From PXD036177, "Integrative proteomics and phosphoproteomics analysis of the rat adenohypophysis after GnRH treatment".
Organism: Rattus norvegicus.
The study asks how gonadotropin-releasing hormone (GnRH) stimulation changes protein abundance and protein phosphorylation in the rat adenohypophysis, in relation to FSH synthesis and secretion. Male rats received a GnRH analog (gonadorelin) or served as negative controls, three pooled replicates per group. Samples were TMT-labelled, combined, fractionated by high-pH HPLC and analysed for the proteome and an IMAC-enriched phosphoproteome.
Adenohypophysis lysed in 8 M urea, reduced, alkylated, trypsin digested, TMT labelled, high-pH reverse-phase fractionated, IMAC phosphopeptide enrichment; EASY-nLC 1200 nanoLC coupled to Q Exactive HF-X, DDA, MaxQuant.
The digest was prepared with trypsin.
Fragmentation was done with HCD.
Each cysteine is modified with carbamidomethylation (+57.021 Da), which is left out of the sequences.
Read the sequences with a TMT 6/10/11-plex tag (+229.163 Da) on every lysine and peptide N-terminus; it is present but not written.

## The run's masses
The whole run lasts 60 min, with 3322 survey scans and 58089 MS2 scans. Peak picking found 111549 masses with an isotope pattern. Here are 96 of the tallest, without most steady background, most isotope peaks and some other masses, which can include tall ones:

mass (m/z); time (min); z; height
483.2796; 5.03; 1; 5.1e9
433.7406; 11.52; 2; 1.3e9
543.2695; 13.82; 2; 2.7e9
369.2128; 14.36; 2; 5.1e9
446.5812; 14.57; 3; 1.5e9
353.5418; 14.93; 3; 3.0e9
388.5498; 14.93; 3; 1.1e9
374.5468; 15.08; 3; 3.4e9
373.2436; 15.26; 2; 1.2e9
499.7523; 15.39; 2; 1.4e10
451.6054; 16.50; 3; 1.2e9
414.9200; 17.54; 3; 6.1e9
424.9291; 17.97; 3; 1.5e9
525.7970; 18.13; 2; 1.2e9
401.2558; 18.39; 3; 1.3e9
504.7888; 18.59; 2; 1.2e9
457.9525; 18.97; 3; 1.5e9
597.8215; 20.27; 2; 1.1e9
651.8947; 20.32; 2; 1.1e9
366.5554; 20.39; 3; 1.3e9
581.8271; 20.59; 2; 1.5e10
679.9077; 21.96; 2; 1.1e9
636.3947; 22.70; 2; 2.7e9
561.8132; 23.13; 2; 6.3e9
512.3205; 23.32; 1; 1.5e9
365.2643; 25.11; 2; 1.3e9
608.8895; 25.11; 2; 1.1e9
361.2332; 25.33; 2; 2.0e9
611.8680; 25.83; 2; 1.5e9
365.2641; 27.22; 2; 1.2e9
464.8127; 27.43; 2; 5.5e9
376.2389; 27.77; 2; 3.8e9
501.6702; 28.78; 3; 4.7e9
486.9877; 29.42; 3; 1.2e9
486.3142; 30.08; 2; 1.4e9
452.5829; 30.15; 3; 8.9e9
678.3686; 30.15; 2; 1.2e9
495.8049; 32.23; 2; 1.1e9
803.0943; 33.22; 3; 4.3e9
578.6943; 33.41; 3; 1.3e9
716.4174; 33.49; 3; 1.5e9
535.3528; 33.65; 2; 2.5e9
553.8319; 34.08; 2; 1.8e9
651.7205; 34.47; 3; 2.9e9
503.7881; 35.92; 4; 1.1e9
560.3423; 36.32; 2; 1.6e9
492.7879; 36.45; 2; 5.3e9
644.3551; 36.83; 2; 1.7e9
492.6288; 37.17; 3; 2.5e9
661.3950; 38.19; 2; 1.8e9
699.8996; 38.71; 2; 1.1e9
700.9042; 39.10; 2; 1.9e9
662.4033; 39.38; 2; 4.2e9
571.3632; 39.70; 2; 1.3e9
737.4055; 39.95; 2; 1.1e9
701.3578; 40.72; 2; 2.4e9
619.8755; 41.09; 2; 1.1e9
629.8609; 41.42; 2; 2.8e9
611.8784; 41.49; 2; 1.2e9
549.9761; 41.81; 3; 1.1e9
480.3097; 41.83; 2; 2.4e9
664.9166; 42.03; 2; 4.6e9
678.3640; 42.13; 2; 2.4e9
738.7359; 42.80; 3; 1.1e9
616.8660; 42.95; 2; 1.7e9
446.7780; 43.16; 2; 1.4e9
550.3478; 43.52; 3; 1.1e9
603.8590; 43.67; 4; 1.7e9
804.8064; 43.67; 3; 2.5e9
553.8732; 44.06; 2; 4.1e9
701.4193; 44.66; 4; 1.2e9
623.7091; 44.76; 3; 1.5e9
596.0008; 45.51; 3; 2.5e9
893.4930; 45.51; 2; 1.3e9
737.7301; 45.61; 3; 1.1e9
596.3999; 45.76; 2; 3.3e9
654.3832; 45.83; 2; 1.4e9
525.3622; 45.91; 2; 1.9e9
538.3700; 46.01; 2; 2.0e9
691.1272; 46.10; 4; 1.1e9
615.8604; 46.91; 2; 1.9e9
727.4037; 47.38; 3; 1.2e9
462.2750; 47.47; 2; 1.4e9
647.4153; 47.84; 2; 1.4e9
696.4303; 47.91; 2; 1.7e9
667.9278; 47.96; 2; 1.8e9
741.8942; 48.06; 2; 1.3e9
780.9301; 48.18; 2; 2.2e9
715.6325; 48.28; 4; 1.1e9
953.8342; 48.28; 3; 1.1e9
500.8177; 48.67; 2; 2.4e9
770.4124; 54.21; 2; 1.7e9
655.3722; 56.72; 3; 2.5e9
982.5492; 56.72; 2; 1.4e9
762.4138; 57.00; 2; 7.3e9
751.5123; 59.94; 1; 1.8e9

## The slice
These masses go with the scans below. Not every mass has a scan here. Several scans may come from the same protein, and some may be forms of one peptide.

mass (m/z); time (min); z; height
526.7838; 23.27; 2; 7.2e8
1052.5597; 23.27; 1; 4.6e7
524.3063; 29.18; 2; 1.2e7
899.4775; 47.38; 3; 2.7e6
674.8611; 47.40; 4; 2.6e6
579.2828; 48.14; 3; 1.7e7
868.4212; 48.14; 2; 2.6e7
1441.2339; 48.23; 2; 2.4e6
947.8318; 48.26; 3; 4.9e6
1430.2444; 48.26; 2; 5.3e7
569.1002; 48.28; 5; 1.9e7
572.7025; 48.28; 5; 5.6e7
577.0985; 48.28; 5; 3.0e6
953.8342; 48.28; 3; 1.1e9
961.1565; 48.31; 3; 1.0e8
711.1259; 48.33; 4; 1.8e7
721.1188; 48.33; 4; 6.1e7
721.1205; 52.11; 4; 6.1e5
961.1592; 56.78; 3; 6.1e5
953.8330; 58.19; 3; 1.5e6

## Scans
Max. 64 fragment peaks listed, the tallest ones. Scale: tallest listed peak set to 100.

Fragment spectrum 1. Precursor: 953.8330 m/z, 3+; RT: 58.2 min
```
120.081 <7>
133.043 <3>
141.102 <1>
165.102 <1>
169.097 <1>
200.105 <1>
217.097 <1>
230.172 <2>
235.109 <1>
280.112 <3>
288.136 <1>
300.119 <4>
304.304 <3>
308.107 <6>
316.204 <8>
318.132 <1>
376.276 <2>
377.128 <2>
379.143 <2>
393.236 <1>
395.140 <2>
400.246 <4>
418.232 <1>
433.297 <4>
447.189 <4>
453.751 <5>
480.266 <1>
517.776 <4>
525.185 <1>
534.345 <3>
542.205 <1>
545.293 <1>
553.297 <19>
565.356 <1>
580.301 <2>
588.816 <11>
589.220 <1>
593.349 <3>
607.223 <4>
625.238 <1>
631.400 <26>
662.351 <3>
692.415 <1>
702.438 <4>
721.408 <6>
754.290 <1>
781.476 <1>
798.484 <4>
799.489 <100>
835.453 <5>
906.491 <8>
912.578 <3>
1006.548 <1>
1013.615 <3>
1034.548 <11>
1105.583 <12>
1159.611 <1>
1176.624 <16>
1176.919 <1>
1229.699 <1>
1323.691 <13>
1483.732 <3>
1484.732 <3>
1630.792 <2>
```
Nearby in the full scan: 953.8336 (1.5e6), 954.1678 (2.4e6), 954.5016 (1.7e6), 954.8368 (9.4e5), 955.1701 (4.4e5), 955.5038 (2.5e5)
Assignments: 120.081 (immonium F), 133.043 (immonium C(cam)), 141.102 (internal PA-CO), 169.097 (internal PA), 200.105 (internal AQ), 217.097 (internal FS-H2O), 230.172 (cleaved tag), 235.109 (internal FS), 280.112 (internal FC-CO), 300.119 (internal SET-H2O), 308.107 (internal FC), 316.204 (y_4++), 318.132 (internal SET), 376.276 (y_1), 377.128 (internal CFS-H2O), 379.143 (internal AFC), 393.236 (b_1), 395.140 (internal CFS), 400.246 (y_6++), 433.297 (y_2), 480.266 (b_2), 534.345 (y_3), 542.205 (internal FCFS), 565.356 (a_3), 593.349 (b_3), 631.400 (y_4), 702.438 (y_5), 721.408 (b_4), 781.476 (y_6-H2O), 799.489 (y_6), 835.453 (b_5), 906.491 (b_6), 912.578 (y_7), 1006.548 (a_7), 1013.615 (y_8), 1034.548 (b_7), 1105.583 (b_8), 1176.624 (b_9), 1229.699 (y_10), 1323.691 (b_10), 1483.732 (b_11), 1484.732 (b_11 isotope), 1630.792 (b_12)
Interpretation: YSIQNAQAAFCFSETIPAPTGK
How sure: 99%
Protein: Somatotropin (Gh1, P01244)

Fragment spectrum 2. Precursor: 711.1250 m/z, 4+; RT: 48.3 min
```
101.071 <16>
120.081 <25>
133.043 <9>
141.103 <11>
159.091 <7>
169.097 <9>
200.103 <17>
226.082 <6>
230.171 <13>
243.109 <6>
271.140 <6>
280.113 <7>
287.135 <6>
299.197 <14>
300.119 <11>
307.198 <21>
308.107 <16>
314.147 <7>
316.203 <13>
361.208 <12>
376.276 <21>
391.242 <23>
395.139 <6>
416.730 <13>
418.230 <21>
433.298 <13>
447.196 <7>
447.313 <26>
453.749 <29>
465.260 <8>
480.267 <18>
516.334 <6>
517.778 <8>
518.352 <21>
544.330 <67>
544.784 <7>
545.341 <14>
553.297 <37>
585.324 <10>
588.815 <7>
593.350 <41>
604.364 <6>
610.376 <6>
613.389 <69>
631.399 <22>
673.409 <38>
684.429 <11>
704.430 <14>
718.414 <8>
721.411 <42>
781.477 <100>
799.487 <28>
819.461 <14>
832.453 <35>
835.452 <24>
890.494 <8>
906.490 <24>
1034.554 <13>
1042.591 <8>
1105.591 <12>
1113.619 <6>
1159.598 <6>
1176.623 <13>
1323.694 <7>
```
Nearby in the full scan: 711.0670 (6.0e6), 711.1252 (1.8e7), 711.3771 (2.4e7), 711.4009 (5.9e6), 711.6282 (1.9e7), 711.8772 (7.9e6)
Assignments: -
Interpretation: no confident match

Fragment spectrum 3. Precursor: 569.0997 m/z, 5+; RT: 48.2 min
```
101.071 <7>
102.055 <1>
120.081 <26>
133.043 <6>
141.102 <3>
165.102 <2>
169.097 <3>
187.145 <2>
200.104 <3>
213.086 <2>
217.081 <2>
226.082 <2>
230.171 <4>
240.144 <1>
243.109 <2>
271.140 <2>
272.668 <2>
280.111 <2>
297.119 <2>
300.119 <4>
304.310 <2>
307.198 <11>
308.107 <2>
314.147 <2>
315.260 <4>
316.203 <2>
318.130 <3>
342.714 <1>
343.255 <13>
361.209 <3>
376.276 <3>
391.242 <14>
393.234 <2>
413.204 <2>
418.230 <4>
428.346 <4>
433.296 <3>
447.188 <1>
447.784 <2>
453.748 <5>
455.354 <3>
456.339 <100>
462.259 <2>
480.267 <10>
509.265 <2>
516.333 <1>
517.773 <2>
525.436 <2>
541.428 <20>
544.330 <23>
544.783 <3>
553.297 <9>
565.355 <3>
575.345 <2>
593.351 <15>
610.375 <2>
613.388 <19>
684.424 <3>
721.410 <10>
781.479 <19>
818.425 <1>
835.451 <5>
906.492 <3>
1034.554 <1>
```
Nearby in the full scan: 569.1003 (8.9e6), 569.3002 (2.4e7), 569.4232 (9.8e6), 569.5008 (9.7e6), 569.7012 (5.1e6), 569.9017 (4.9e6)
Against scan 1, the neutral mass is about 18.02 Da lighter. Shared peaks include scan 1's b_2, b_3, b_4, b_5, b_6, b_7, y_1 and y_2. Shifted by that mass, divided by the ion's charge: that scan's y_3 to 516.333, y_4 to 613.388, y_4++ to 307.198, y_5 to 684.424, y_6 to 781.479.
Assignments: 101.071 (immonium Q), 102.055 (immonium E), 120.081 (immonium F), 133.043 (immonium C(cam)), 230.171 (cleaved tag), 271.140 (internal AQA), 300.119 (internal SET-H2O), 307.198 (y_4++), 314.147 (internal QNA), 318.130 (internal SET), 342.714 (y_5++), 376.276 (y_1), 391.242 (y_6++), 393.234 (b_1), 433.296 (y_2), 447.784 (y_7++), 462.259 (b_2-H2O), 480.267 (b_2), 516.333 (y_3), 565.355 (a_3), 575.345 (b_3-H2O), 593.351 (b_3), 613.388 (y_4), 684.424 (y_5), 721.410 (b_4), 781.479 (y_6), 818.425 (b_5-NH3), 835.451 (b_5), 906.492 (b_6), 1034.554 (b_7)
Interpretation: YSIQNAQAAFCFSETIPAPT(-h2o)GK
How sure: 90%
Protein: Somatotropin (Gh1, P01244)

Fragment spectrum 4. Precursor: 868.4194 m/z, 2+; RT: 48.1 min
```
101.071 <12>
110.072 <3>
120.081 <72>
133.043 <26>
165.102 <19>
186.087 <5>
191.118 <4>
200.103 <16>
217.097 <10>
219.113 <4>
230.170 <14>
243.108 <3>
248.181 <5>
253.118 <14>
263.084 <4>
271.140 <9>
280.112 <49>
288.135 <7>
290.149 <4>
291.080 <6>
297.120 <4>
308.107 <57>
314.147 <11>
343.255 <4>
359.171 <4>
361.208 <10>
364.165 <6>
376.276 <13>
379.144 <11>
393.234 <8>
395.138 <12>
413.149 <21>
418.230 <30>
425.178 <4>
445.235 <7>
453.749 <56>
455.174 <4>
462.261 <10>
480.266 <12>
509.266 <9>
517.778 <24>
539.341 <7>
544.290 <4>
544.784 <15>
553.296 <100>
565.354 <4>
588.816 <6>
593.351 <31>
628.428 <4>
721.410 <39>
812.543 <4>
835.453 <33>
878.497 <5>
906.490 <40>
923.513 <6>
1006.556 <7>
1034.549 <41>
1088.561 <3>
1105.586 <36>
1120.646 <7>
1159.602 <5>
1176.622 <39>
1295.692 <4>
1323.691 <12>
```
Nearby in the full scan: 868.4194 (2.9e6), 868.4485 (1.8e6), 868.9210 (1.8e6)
Relative to scan 1, the neutral mass is about 1123.65 Da lighter. Shared peaks include scan 1's b_3, b_4, b_5, b_6, b_7, b_8, b_9 and b_10.
Assignments: 101.071 (immonium Q), 120.081 (immonium F), 133.043 (immonium C(cam)), 186.087 (internal NA), 191.118 (internal AF-CO), 200.103 (internal AQ), 219.113 (internal AF), 230.170 (cleaved tag), 243.108 (internal QN), 253.118 (y_2), 271.140 (internal AQA), 280.112 (internal FC-CO), 290.149 (internal AAF), 308.107 (internal FC), 314.147 (internal QNA), 379.144 (internal AFC), 393.234 (b_1), 395.138 (y_3-H2O), 413.149 (y_3), 455.174 (internal FCF), 462.261 (b_2-H2O), 480.266 (b_2), 565.354 (a_3), 593.351 (b_3), 721.410 (b_4), 835.453 (b_5), 878.497 (a_6), 906.490 (b_6), 1006.556 (a_7), 1034.549 (b_7), 1088.561 (b_8-NH3), 1105.586 (b_8), 1159.602 (b_9-NH3), 1176.622 (b_9), 1295.692 (a_10), 1323.691 (b_10)
Interpretation: YSIQNAQAAFCFS
How sure: 99%
Protein: Somatotropin (Gh1, P01244)

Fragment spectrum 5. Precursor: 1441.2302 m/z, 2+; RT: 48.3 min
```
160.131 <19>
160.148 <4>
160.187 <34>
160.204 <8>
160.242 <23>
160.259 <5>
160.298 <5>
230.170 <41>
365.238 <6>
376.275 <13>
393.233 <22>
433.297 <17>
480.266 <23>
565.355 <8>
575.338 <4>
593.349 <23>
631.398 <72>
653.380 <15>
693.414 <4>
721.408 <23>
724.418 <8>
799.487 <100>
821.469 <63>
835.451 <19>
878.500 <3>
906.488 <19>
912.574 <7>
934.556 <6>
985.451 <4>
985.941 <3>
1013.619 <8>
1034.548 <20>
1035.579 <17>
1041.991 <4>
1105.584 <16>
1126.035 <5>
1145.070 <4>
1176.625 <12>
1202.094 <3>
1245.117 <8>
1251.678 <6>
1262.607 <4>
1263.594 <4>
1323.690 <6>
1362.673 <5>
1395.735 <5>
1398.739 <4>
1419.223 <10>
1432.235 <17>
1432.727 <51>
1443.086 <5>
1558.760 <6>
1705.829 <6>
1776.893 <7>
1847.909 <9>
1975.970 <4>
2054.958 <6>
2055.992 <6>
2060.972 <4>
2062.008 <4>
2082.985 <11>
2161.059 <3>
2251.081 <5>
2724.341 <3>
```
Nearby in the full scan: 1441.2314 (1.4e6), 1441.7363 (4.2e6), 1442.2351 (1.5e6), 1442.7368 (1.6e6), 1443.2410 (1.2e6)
Relative to scan 1, the neutral mass is about 21.97 Da heavier. The peaks in common include scan 1's b_9, b_10, y_1, y_2, y_4, y_6, y_7 and y_8. Moved by the same mass: scan 1's y_10 to 1251.678.
Assignments: 230.170 (cleaved tag), 365.238 (a_1), 376.275 (y_1), 393.233 (b_1), 433.297 (y_2), 480.266 (b_2), 565.355 (a_3), 575.338 (b_3-H2O), 593.349 (b_3), 631.398 (y_4), 693.414 (a_4), 721.408 (b_4), 799.487 (y_6), 835.451 (b_5), 906.488 (b_6), 912.574 (y_7), 1013.619 (y_8), 1034.548 (b_7), 1105.584 (b_8), 1145.070 (y_19++), 1176.625 (b_9), 1245.117 (y_21++), 1251.678 (y_10), 1323.690 (b_10), 1398.739 (y_11), 1432.235 (precursor-H2O++), 1432.727 (precursor-NH3++), 1558.760 (y_12), 1705.829 (y_13), 1776.893 (y_14), 1847.909 (y_15), 1975.970 (y_16), 2082.985 (b_16), 2161.059 (y_18), 2251.081 (b_18)
Interpretation: YSIQNAQAAFCFSETIPAPTGK plus a sodium ion in place of a proton (+21.982 Da), site not determined
How sure: 90%
Protein: Somatotropin (Gh1, P01244)

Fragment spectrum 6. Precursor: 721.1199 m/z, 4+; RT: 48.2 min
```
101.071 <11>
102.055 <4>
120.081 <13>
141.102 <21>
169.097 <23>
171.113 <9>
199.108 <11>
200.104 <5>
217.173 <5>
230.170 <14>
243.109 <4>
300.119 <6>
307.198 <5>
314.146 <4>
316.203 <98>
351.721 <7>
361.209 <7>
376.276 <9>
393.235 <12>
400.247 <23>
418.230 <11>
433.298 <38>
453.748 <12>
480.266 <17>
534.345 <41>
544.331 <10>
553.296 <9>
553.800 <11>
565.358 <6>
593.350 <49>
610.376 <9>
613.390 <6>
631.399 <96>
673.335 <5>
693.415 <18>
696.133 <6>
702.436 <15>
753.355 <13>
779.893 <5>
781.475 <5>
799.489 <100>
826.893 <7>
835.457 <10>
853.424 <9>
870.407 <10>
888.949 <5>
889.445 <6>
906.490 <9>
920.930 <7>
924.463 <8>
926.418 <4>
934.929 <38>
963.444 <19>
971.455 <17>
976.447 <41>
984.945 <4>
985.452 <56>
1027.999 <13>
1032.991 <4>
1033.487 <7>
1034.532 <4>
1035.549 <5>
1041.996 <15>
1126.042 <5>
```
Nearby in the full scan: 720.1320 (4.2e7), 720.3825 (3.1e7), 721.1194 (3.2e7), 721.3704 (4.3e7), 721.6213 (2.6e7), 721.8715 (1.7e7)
The same neutral mass as scan 5, in a different charge state and at about the same time. Recurring here: scan 5's b_2, b_3, b_5, b_6, y_1, y_2, y_4 and y_6.
Assignments: 101.071 (immonium Q), 120.081 (immonium F), 141.102 (internal PA-CO), 169.097 (internal PA), 171.113 (internal PT-CO), 199.108 (internal PT), 200.104 (internal AQ), 230.170 (cleaved tag), 243.109 (internal QN), 307.198 (y_4-H2O++), 314.146 (internal QNA), 316.203 (y_4++), 351.721 (y_5++), 376.276 (y_1), 393.235 (b_1), 400.247 (y_6++), 433.298 (y_2), 480.266 (b_2), 534.345 (y_3), 565.358 (a_3), 593.350 (b_3), 613.390 (y_4-H2O), 631.399 (y_4), 702.436 (y_5), 779.893 (y_12++), 781.475 (y_6-H2O), 799.489 (y_6), 835.457 (b_5), 853.424 (y_13++), 888.949 (y_14++), 889.445 (y_14++ isotope), 906.490 (b_6), 924.463 (y_15++)
Interpretation: YSIQNAQAAFCFSETIPAPTGK, carrying a sodium ion in place of a proton (+21.982 Da) at an undetermined site
How sure: 90%
Protein: Somatotropin (Gh1, P01244)

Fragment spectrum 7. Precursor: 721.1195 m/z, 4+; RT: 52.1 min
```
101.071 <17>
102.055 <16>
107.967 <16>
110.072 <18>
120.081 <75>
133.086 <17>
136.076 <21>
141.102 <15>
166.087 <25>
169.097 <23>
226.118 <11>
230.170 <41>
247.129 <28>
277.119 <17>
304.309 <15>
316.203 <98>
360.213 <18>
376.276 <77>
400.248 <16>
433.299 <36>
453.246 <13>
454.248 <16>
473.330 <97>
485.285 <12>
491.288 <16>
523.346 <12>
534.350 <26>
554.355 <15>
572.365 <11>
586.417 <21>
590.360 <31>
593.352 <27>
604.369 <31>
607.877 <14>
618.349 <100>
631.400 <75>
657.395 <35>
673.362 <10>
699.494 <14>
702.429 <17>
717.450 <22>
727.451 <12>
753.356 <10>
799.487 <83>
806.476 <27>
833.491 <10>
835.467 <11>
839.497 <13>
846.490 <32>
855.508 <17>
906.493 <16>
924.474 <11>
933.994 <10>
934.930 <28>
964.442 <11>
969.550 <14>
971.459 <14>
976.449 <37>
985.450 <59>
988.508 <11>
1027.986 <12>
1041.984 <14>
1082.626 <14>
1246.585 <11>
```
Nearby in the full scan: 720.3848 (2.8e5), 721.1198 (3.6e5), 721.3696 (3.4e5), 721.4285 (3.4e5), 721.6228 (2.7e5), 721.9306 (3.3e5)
Assignments: 101.071 (immonium Q), 120.081 (immonium F), 136.076 (immonium Y), 230.170 (cleaved tag), 316.203 (y_4++), 376.276 (y_1), 400.248 (y_6++), 433.299 (y_2), 534.350 (y_3), 593.352 (b_3), 631.400 (y_4), 702.429 (y_5), 799.487 (y_6), 835.467 (b_5), 906.493 (b_6), 924.474 (y_15++), 988.508 (y_16++)
Interpretation: YSIQNAQAAFCFSETIPAPTGK with a sodium ion in place of a proton (+21.982 Da) (unlocalised)
How sure: 40%
Protein: Somatotropin (Gh1, P01244), if the peptide is right

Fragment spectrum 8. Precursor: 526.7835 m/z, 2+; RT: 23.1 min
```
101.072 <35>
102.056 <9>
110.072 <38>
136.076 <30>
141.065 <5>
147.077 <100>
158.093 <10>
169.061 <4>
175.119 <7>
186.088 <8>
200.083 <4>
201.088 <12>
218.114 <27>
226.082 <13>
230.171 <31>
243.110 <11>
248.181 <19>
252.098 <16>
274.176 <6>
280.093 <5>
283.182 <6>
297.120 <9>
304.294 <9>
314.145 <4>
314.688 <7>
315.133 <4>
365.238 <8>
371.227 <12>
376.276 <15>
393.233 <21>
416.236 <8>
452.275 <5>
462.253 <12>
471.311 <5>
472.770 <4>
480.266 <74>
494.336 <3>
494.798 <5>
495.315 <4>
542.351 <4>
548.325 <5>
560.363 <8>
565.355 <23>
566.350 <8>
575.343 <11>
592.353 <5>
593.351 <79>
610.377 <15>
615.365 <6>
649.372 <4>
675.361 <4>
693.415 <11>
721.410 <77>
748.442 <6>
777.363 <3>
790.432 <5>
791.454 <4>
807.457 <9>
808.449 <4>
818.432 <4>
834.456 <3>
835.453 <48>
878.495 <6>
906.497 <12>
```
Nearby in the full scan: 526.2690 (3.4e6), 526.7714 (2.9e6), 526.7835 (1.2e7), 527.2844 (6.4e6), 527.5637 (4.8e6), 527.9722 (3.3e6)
Compared with scan 4, this peptide measures about 683.27 Da lighter. Shared peaks include that scan's b_1, b_2, b_3, b_4, b_5 and b_6.
Assignments: 101.072 (immonium Q), 136.076 (immonium Y), 147.077 (y_1), 158.093 (internal NA-CO), 186.088 (internal NA), 201.088 (y_2-NH3), 218.114 (y_2), 230.171 (cleaved tag), 243.110 (internal QN), 314.145 (y_3-H2O), 315.133 (y_3-NH3), 365.238 (a_1), 393.233 (b_1), 452.275 (a_2), 462.253 (b_2-H2O), 480.266 (b_2), 565.355 (a_3), 575.343 (b_3-H2O), 593.351 (b_3), 693.415 (a_4), 721.410 (b_4), 807.457 (a_5), 818.432 (b_5-NH3), 835.453 (b_5), 878.495 (a_6), 906.497 (b_6)
Interpretation: YSIQNAQ
How sure: 98%
Protein: Somatotropin (Gh1, P01244)

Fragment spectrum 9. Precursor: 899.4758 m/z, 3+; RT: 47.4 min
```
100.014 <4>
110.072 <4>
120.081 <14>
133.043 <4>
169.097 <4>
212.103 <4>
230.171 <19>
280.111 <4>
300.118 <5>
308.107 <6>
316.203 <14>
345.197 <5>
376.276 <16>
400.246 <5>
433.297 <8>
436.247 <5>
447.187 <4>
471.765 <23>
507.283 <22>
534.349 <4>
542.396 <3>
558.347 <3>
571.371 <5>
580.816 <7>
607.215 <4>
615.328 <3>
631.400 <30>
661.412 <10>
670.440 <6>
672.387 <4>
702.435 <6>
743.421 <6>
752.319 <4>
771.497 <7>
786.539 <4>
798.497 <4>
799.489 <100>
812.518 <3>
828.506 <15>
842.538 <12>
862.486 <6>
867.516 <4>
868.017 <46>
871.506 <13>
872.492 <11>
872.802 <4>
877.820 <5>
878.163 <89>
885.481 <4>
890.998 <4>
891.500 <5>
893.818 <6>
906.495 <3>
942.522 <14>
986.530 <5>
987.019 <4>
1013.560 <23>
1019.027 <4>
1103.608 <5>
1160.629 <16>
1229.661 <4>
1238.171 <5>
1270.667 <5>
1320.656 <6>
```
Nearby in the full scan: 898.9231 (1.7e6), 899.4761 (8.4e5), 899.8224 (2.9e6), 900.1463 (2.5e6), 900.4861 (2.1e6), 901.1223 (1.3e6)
Against scan 1, this peptide measures about 163.07 Da lighter. Recurring here: scan 1's y_1, y_2, y_3, y_4, y_4++, y_5, y_6 and y_6++. Shifted by that mass: scan 1's b_4 to 558.347 (b_3 here), b_5 to 672.387 (b_4 here), b_6 to 743.421 (b_5 here), b_8 to 942.522 (b_7 here), b_9 to 1013.560 (b_8 here).
Assignments: 120.081 (immonium F), 133.043 (immonium C(cam)), 230.171 (cleaved tag), 316.203 (y_4++), 376.276 (y_1), 400.246 (y_6++), 433.297 (y_2), 534.349 (y_3), 558.347 (b_3), 631.400 (y_4), 672.387 (b_4), 702.435 (y_5), 743.421 (b_5), 799.489 (y_6), 942.522 (b_7), 1013.560 (b_8), 1160.629 (b_9), 1320.656 (b_10)
Interpretation: SIQNAQAAFCFSETIPAPTGK
How sure: 99%
Protein: Somatotropin (Gh1, P01244)

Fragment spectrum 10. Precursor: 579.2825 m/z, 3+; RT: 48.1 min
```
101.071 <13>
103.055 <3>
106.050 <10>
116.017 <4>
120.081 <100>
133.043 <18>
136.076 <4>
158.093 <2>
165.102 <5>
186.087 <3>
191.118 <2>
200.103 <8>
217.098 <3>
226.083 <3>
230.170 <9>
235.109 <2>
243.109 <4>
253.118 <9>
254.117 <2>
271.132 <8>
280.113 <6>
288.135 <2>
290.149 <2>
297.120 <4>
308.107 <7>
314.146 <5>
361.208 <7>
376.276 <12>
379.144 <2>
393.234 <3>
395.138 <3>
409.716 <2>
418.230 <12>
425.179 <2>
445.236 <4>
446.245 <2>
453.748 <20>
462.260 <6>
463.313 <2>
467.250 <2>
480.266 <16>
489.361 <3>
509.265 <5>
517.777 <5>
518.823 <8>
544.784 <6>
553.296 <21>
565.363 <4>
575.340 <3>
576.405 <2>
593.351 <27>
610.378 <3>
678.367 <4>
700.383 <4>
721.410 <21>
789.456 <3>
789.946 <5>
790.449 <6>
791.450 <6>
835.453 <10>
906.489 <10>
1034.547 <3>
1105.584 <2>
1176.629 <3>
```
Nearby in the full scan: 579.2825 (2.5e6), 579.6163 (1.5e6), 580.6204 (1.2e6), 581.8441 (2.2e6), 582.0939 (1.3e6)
The same neutral mass as scan 4, at another charge and at about the same time. Shared peaks include scan 4's b_3, b_4, b_5, b_6, b_7, b_8, b_9 and y_2.
Assignments: 101.071 (immonium Q), 106.050 (y_1), 120.081 (immonium F), 133.043 (immonium C(cam)), 136.076 (immonium Y), 158.093 (internal NA-CO), 186.087 (internal NA), 200.103 (internal AQ), 230.170 (cleaved tag), 235.109 (y_2-H2O), 243.109 (internal QN), 253.118 (y_2), 280.113 (internal FC-CO), 290.149 (internal AAF), 308.107 (internal FC), 314.146 (internal QNA), 379.144 (internal AFC), 393.234 (b_1), 395.138 (y_3-H2O), 462.260 (b_2-H2O), 480.266 (b_2), 575.340 (b_3-H2O), 593.351 (b_3), 721.410 (b_4), 835.453 (b_5), 906.489 (b_6), 1034.547 (b_7), 1105.584 (b_8), 1176.629 (b_9)
Interpretation: YSIQNAQAAFCFS
How sure: 99%
Protein: Somatotropin (Gh1, P01244)

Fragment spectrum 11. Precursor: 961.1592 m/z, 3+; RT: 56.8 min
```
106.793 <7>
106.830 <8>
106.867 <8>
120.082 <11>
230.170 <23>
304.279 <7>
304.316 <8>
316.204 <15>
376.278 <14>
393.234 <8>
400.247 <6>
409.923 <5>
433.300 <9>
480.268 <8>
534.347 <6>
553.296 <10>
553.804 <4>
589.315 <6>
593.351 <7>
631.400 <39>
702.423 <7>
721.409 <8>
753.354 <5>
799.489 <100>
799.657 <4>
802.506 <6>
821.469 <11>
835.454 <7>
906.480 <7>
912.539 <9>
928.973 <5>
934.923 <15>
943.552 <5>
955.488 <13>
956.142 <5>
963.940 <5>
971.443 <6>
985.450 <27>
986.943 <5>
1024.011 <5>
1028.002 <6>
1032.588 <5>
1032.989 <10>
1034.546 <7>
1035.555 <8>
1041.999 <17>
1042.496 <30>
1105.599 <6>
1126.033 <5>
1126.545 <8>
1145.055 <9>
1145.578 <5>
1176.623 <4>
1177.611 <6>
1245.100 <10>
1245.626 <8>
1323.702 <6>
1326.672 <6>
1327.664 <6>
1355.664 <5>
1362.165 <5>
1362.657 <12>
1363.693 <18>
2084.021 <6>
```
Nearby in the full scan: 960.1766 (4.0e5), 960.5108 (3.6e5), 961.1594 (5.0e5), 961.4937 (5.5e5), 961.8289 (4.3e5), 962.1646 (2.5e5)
Same neutral mass as scan 6, in a different charge state, but 9 min later. Recurring here: scan 6's b_6, y_1, y_2, y_3, y_4, y_4++, y_6 and y_6++.
Assignments: 120.082 (immonium F), 230.170 (cleaved tag), 316.204 (y_4++), 376.278 (y_1), 393.234 (b_1), 400.247 (y_6++), 433.300 (y_2), 480.268 (b_2), 534.347 (y_3), 593.351 (b_3), 631.400 (y_4), 721.409 (b_4), 799.489 (y_6), 835.454 (b_5), 906.480 (b_6), 955.488 (precursor-NH3+++), 1024.011 (y_17++), 1034.546 (b_7), 1035.555 (b_7 isotope), 1105.599 (b_8), 1145.055 (y_19++), 1176.623 (b_9), 1323.702 (b_10)
Interpretation: YSIQNAQAAFCFSETIPAPTGK with a sodium ion in place of a proton (+21.982 Da) (unlocalised)
How sure: 90%
Protein: Somatotropin (Gh1, P01244)

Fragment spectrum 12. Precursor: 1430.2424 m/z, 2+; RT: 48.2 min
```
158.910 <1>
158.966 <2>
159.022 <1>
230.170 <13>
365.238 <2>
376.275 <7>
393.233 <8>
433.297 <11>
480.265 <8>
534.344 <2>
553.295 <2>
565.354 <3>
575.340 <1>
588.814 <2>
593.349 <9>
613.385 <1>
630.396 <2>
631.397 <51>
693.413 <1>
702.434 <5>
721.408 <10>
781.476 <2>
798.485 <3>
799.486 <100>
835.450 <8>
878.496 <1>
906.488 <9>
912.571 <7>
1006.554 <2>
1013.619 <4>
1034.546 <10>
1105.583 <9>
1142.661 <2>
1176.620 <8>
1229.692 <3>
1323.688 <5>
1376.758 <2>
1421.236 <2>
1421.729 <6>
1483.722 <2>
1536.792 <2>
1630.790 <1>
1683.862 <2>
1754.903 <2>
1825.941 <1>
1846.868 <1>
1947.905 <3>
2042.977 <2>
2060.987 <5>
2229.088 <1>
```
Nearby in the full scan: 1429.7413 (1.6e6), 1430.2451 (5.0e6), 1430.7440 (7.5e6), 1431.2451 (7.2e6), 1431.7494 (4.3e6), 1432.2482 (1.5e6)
The same neutral mass as scan 1, at another charge, but 10 min earlier. Shared peaks include scan 1's y_2, y_3, y_4, y_5, y_6, y_7, y_8 and y_10.
Assignments: 230.170 (cleaved tag), 365.238 (a_1), 376.275 (y_1), 393.233 (b_1), 433.297 (y_2), 480.265 (b_2), 534.344 (y_3), 565.354 (a_3), 575.340 (b_3-H2O), 593.349 (b_3), 613.385 (y_4-H2O), 631.397 (y_4), 693.413 (a_4), 702.434 (y_5), 721.408 (b_4), 781.476 (y_6-H2O), 799.486 (y_6), 835.450 (b_5), 878.496 (a_6), 906.488 (b_6), 912.571 (y_7), 1006.554 (a_7), 1013.619 (y_8), 1034.546 (b_7), 1105.583 (b_8), 1142.661 (y_9), 1176.620 (b_9), 1229.692 (y_10), 1323.688 (b_10), 1376.758 (y_11), 1421.236 (precursor-H2O++), 1421.729 (precursor-NH3++), 1483.722 (b_11), 1536.792 (y_12), 1630.790 (b_12), 1683.862 (y_13), 1754.903 (y_14), 1825.941 (y_15), 1846.868 (b_14), 1947.905 (b_15), 2042.977 (b_16-H2O), 2060.987 (b_16), 2229.088 (b_18)
Interpretation: YSIQNAQAAFCFSETIPAPTGK
How sure: 99%
Protein: Somatotropin (Gh1, P01244)

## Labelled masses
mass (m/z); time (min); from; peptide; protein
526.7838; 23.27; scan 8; YSIQNAQ; Gh1
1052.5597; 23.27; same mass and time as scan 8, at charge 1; YSIQNAQ; Gh1
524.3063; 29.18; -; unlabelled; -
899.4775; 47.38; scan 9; SIQNAQAAFCFSETIPAPTGK; Gh1
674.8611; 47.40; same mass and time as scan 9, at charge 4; SIQNAQAAFCFSETIPAPTGK; Gh1
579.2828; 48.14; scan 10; YSIQNAQAAFCFS; Gh1
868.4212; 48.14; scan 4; YSIQNAQAAFCFS; Gh1
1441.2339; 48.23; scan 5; YSIQNAQAAFCFSETIPAPTGK and a sodium ion in place of a proton (+21.982 Da), position not fixed by the fragments; Gh1
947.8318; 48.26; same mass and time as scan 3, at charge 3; YSIQNAQAAFCFSETIPAPT(-h2o)GK; Gh1
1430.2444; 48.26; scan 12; YSIQNAQAAFCFSETIPAPTGK; Gh1
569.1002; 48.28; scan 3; YSIQNAQAAFCFSETIPAPT(-h2o)GK; Gh1
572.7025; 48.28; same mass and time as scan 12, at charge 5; YSIQNAQAAFCFSETIPAPTGK; Gh1
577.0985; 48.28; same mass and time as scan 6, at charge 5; YSIQNAQAAFCFSETIPAPTGK plus a sodium ion in place of a proton (+21.982 Da), site not determined; Gh1
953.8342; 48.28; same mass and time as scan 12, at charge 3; YSIQNAQAAFCFSETIPAPTGK; Gh1
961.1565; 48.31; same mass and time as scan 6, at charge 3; YSIQNAQAAFCFSETIPAPTGK plus a sodium ion in place of a proton (+21.982 Da), site not determined; Gh1
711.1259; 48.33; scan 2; unlabelled; -
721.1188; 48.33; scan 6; YSIQNAQAAFCFSETIPAPTGK plus a sodium ion in place of a proton (+21.982 Da), site not determined; Gh1
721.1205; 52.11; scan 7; YSIQNAQAAFCFSETIPAPTGK with a sodium ion in place of a proton (+21.982 Da) (unlocalised) (only a guess); Gh1, if the peptide is right
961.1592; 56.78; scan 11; YSIQNAQAAFCFSETIPAPTGK with a sodium ion in place of a proton (+21.982 Da) (unlocalised); Gh1
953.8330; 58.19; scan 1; YSIQNAQAAFCFSETIPAPTGK; Gh1

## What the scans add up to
- Scans 1, 3, 4, 5, 6, 8, 9, 10, 11 and 12: 4 peptides of Somatotropin (Gh1, P01244). These scans cover residues 68-89 of its 216 residues. Scan 7 may belong here too.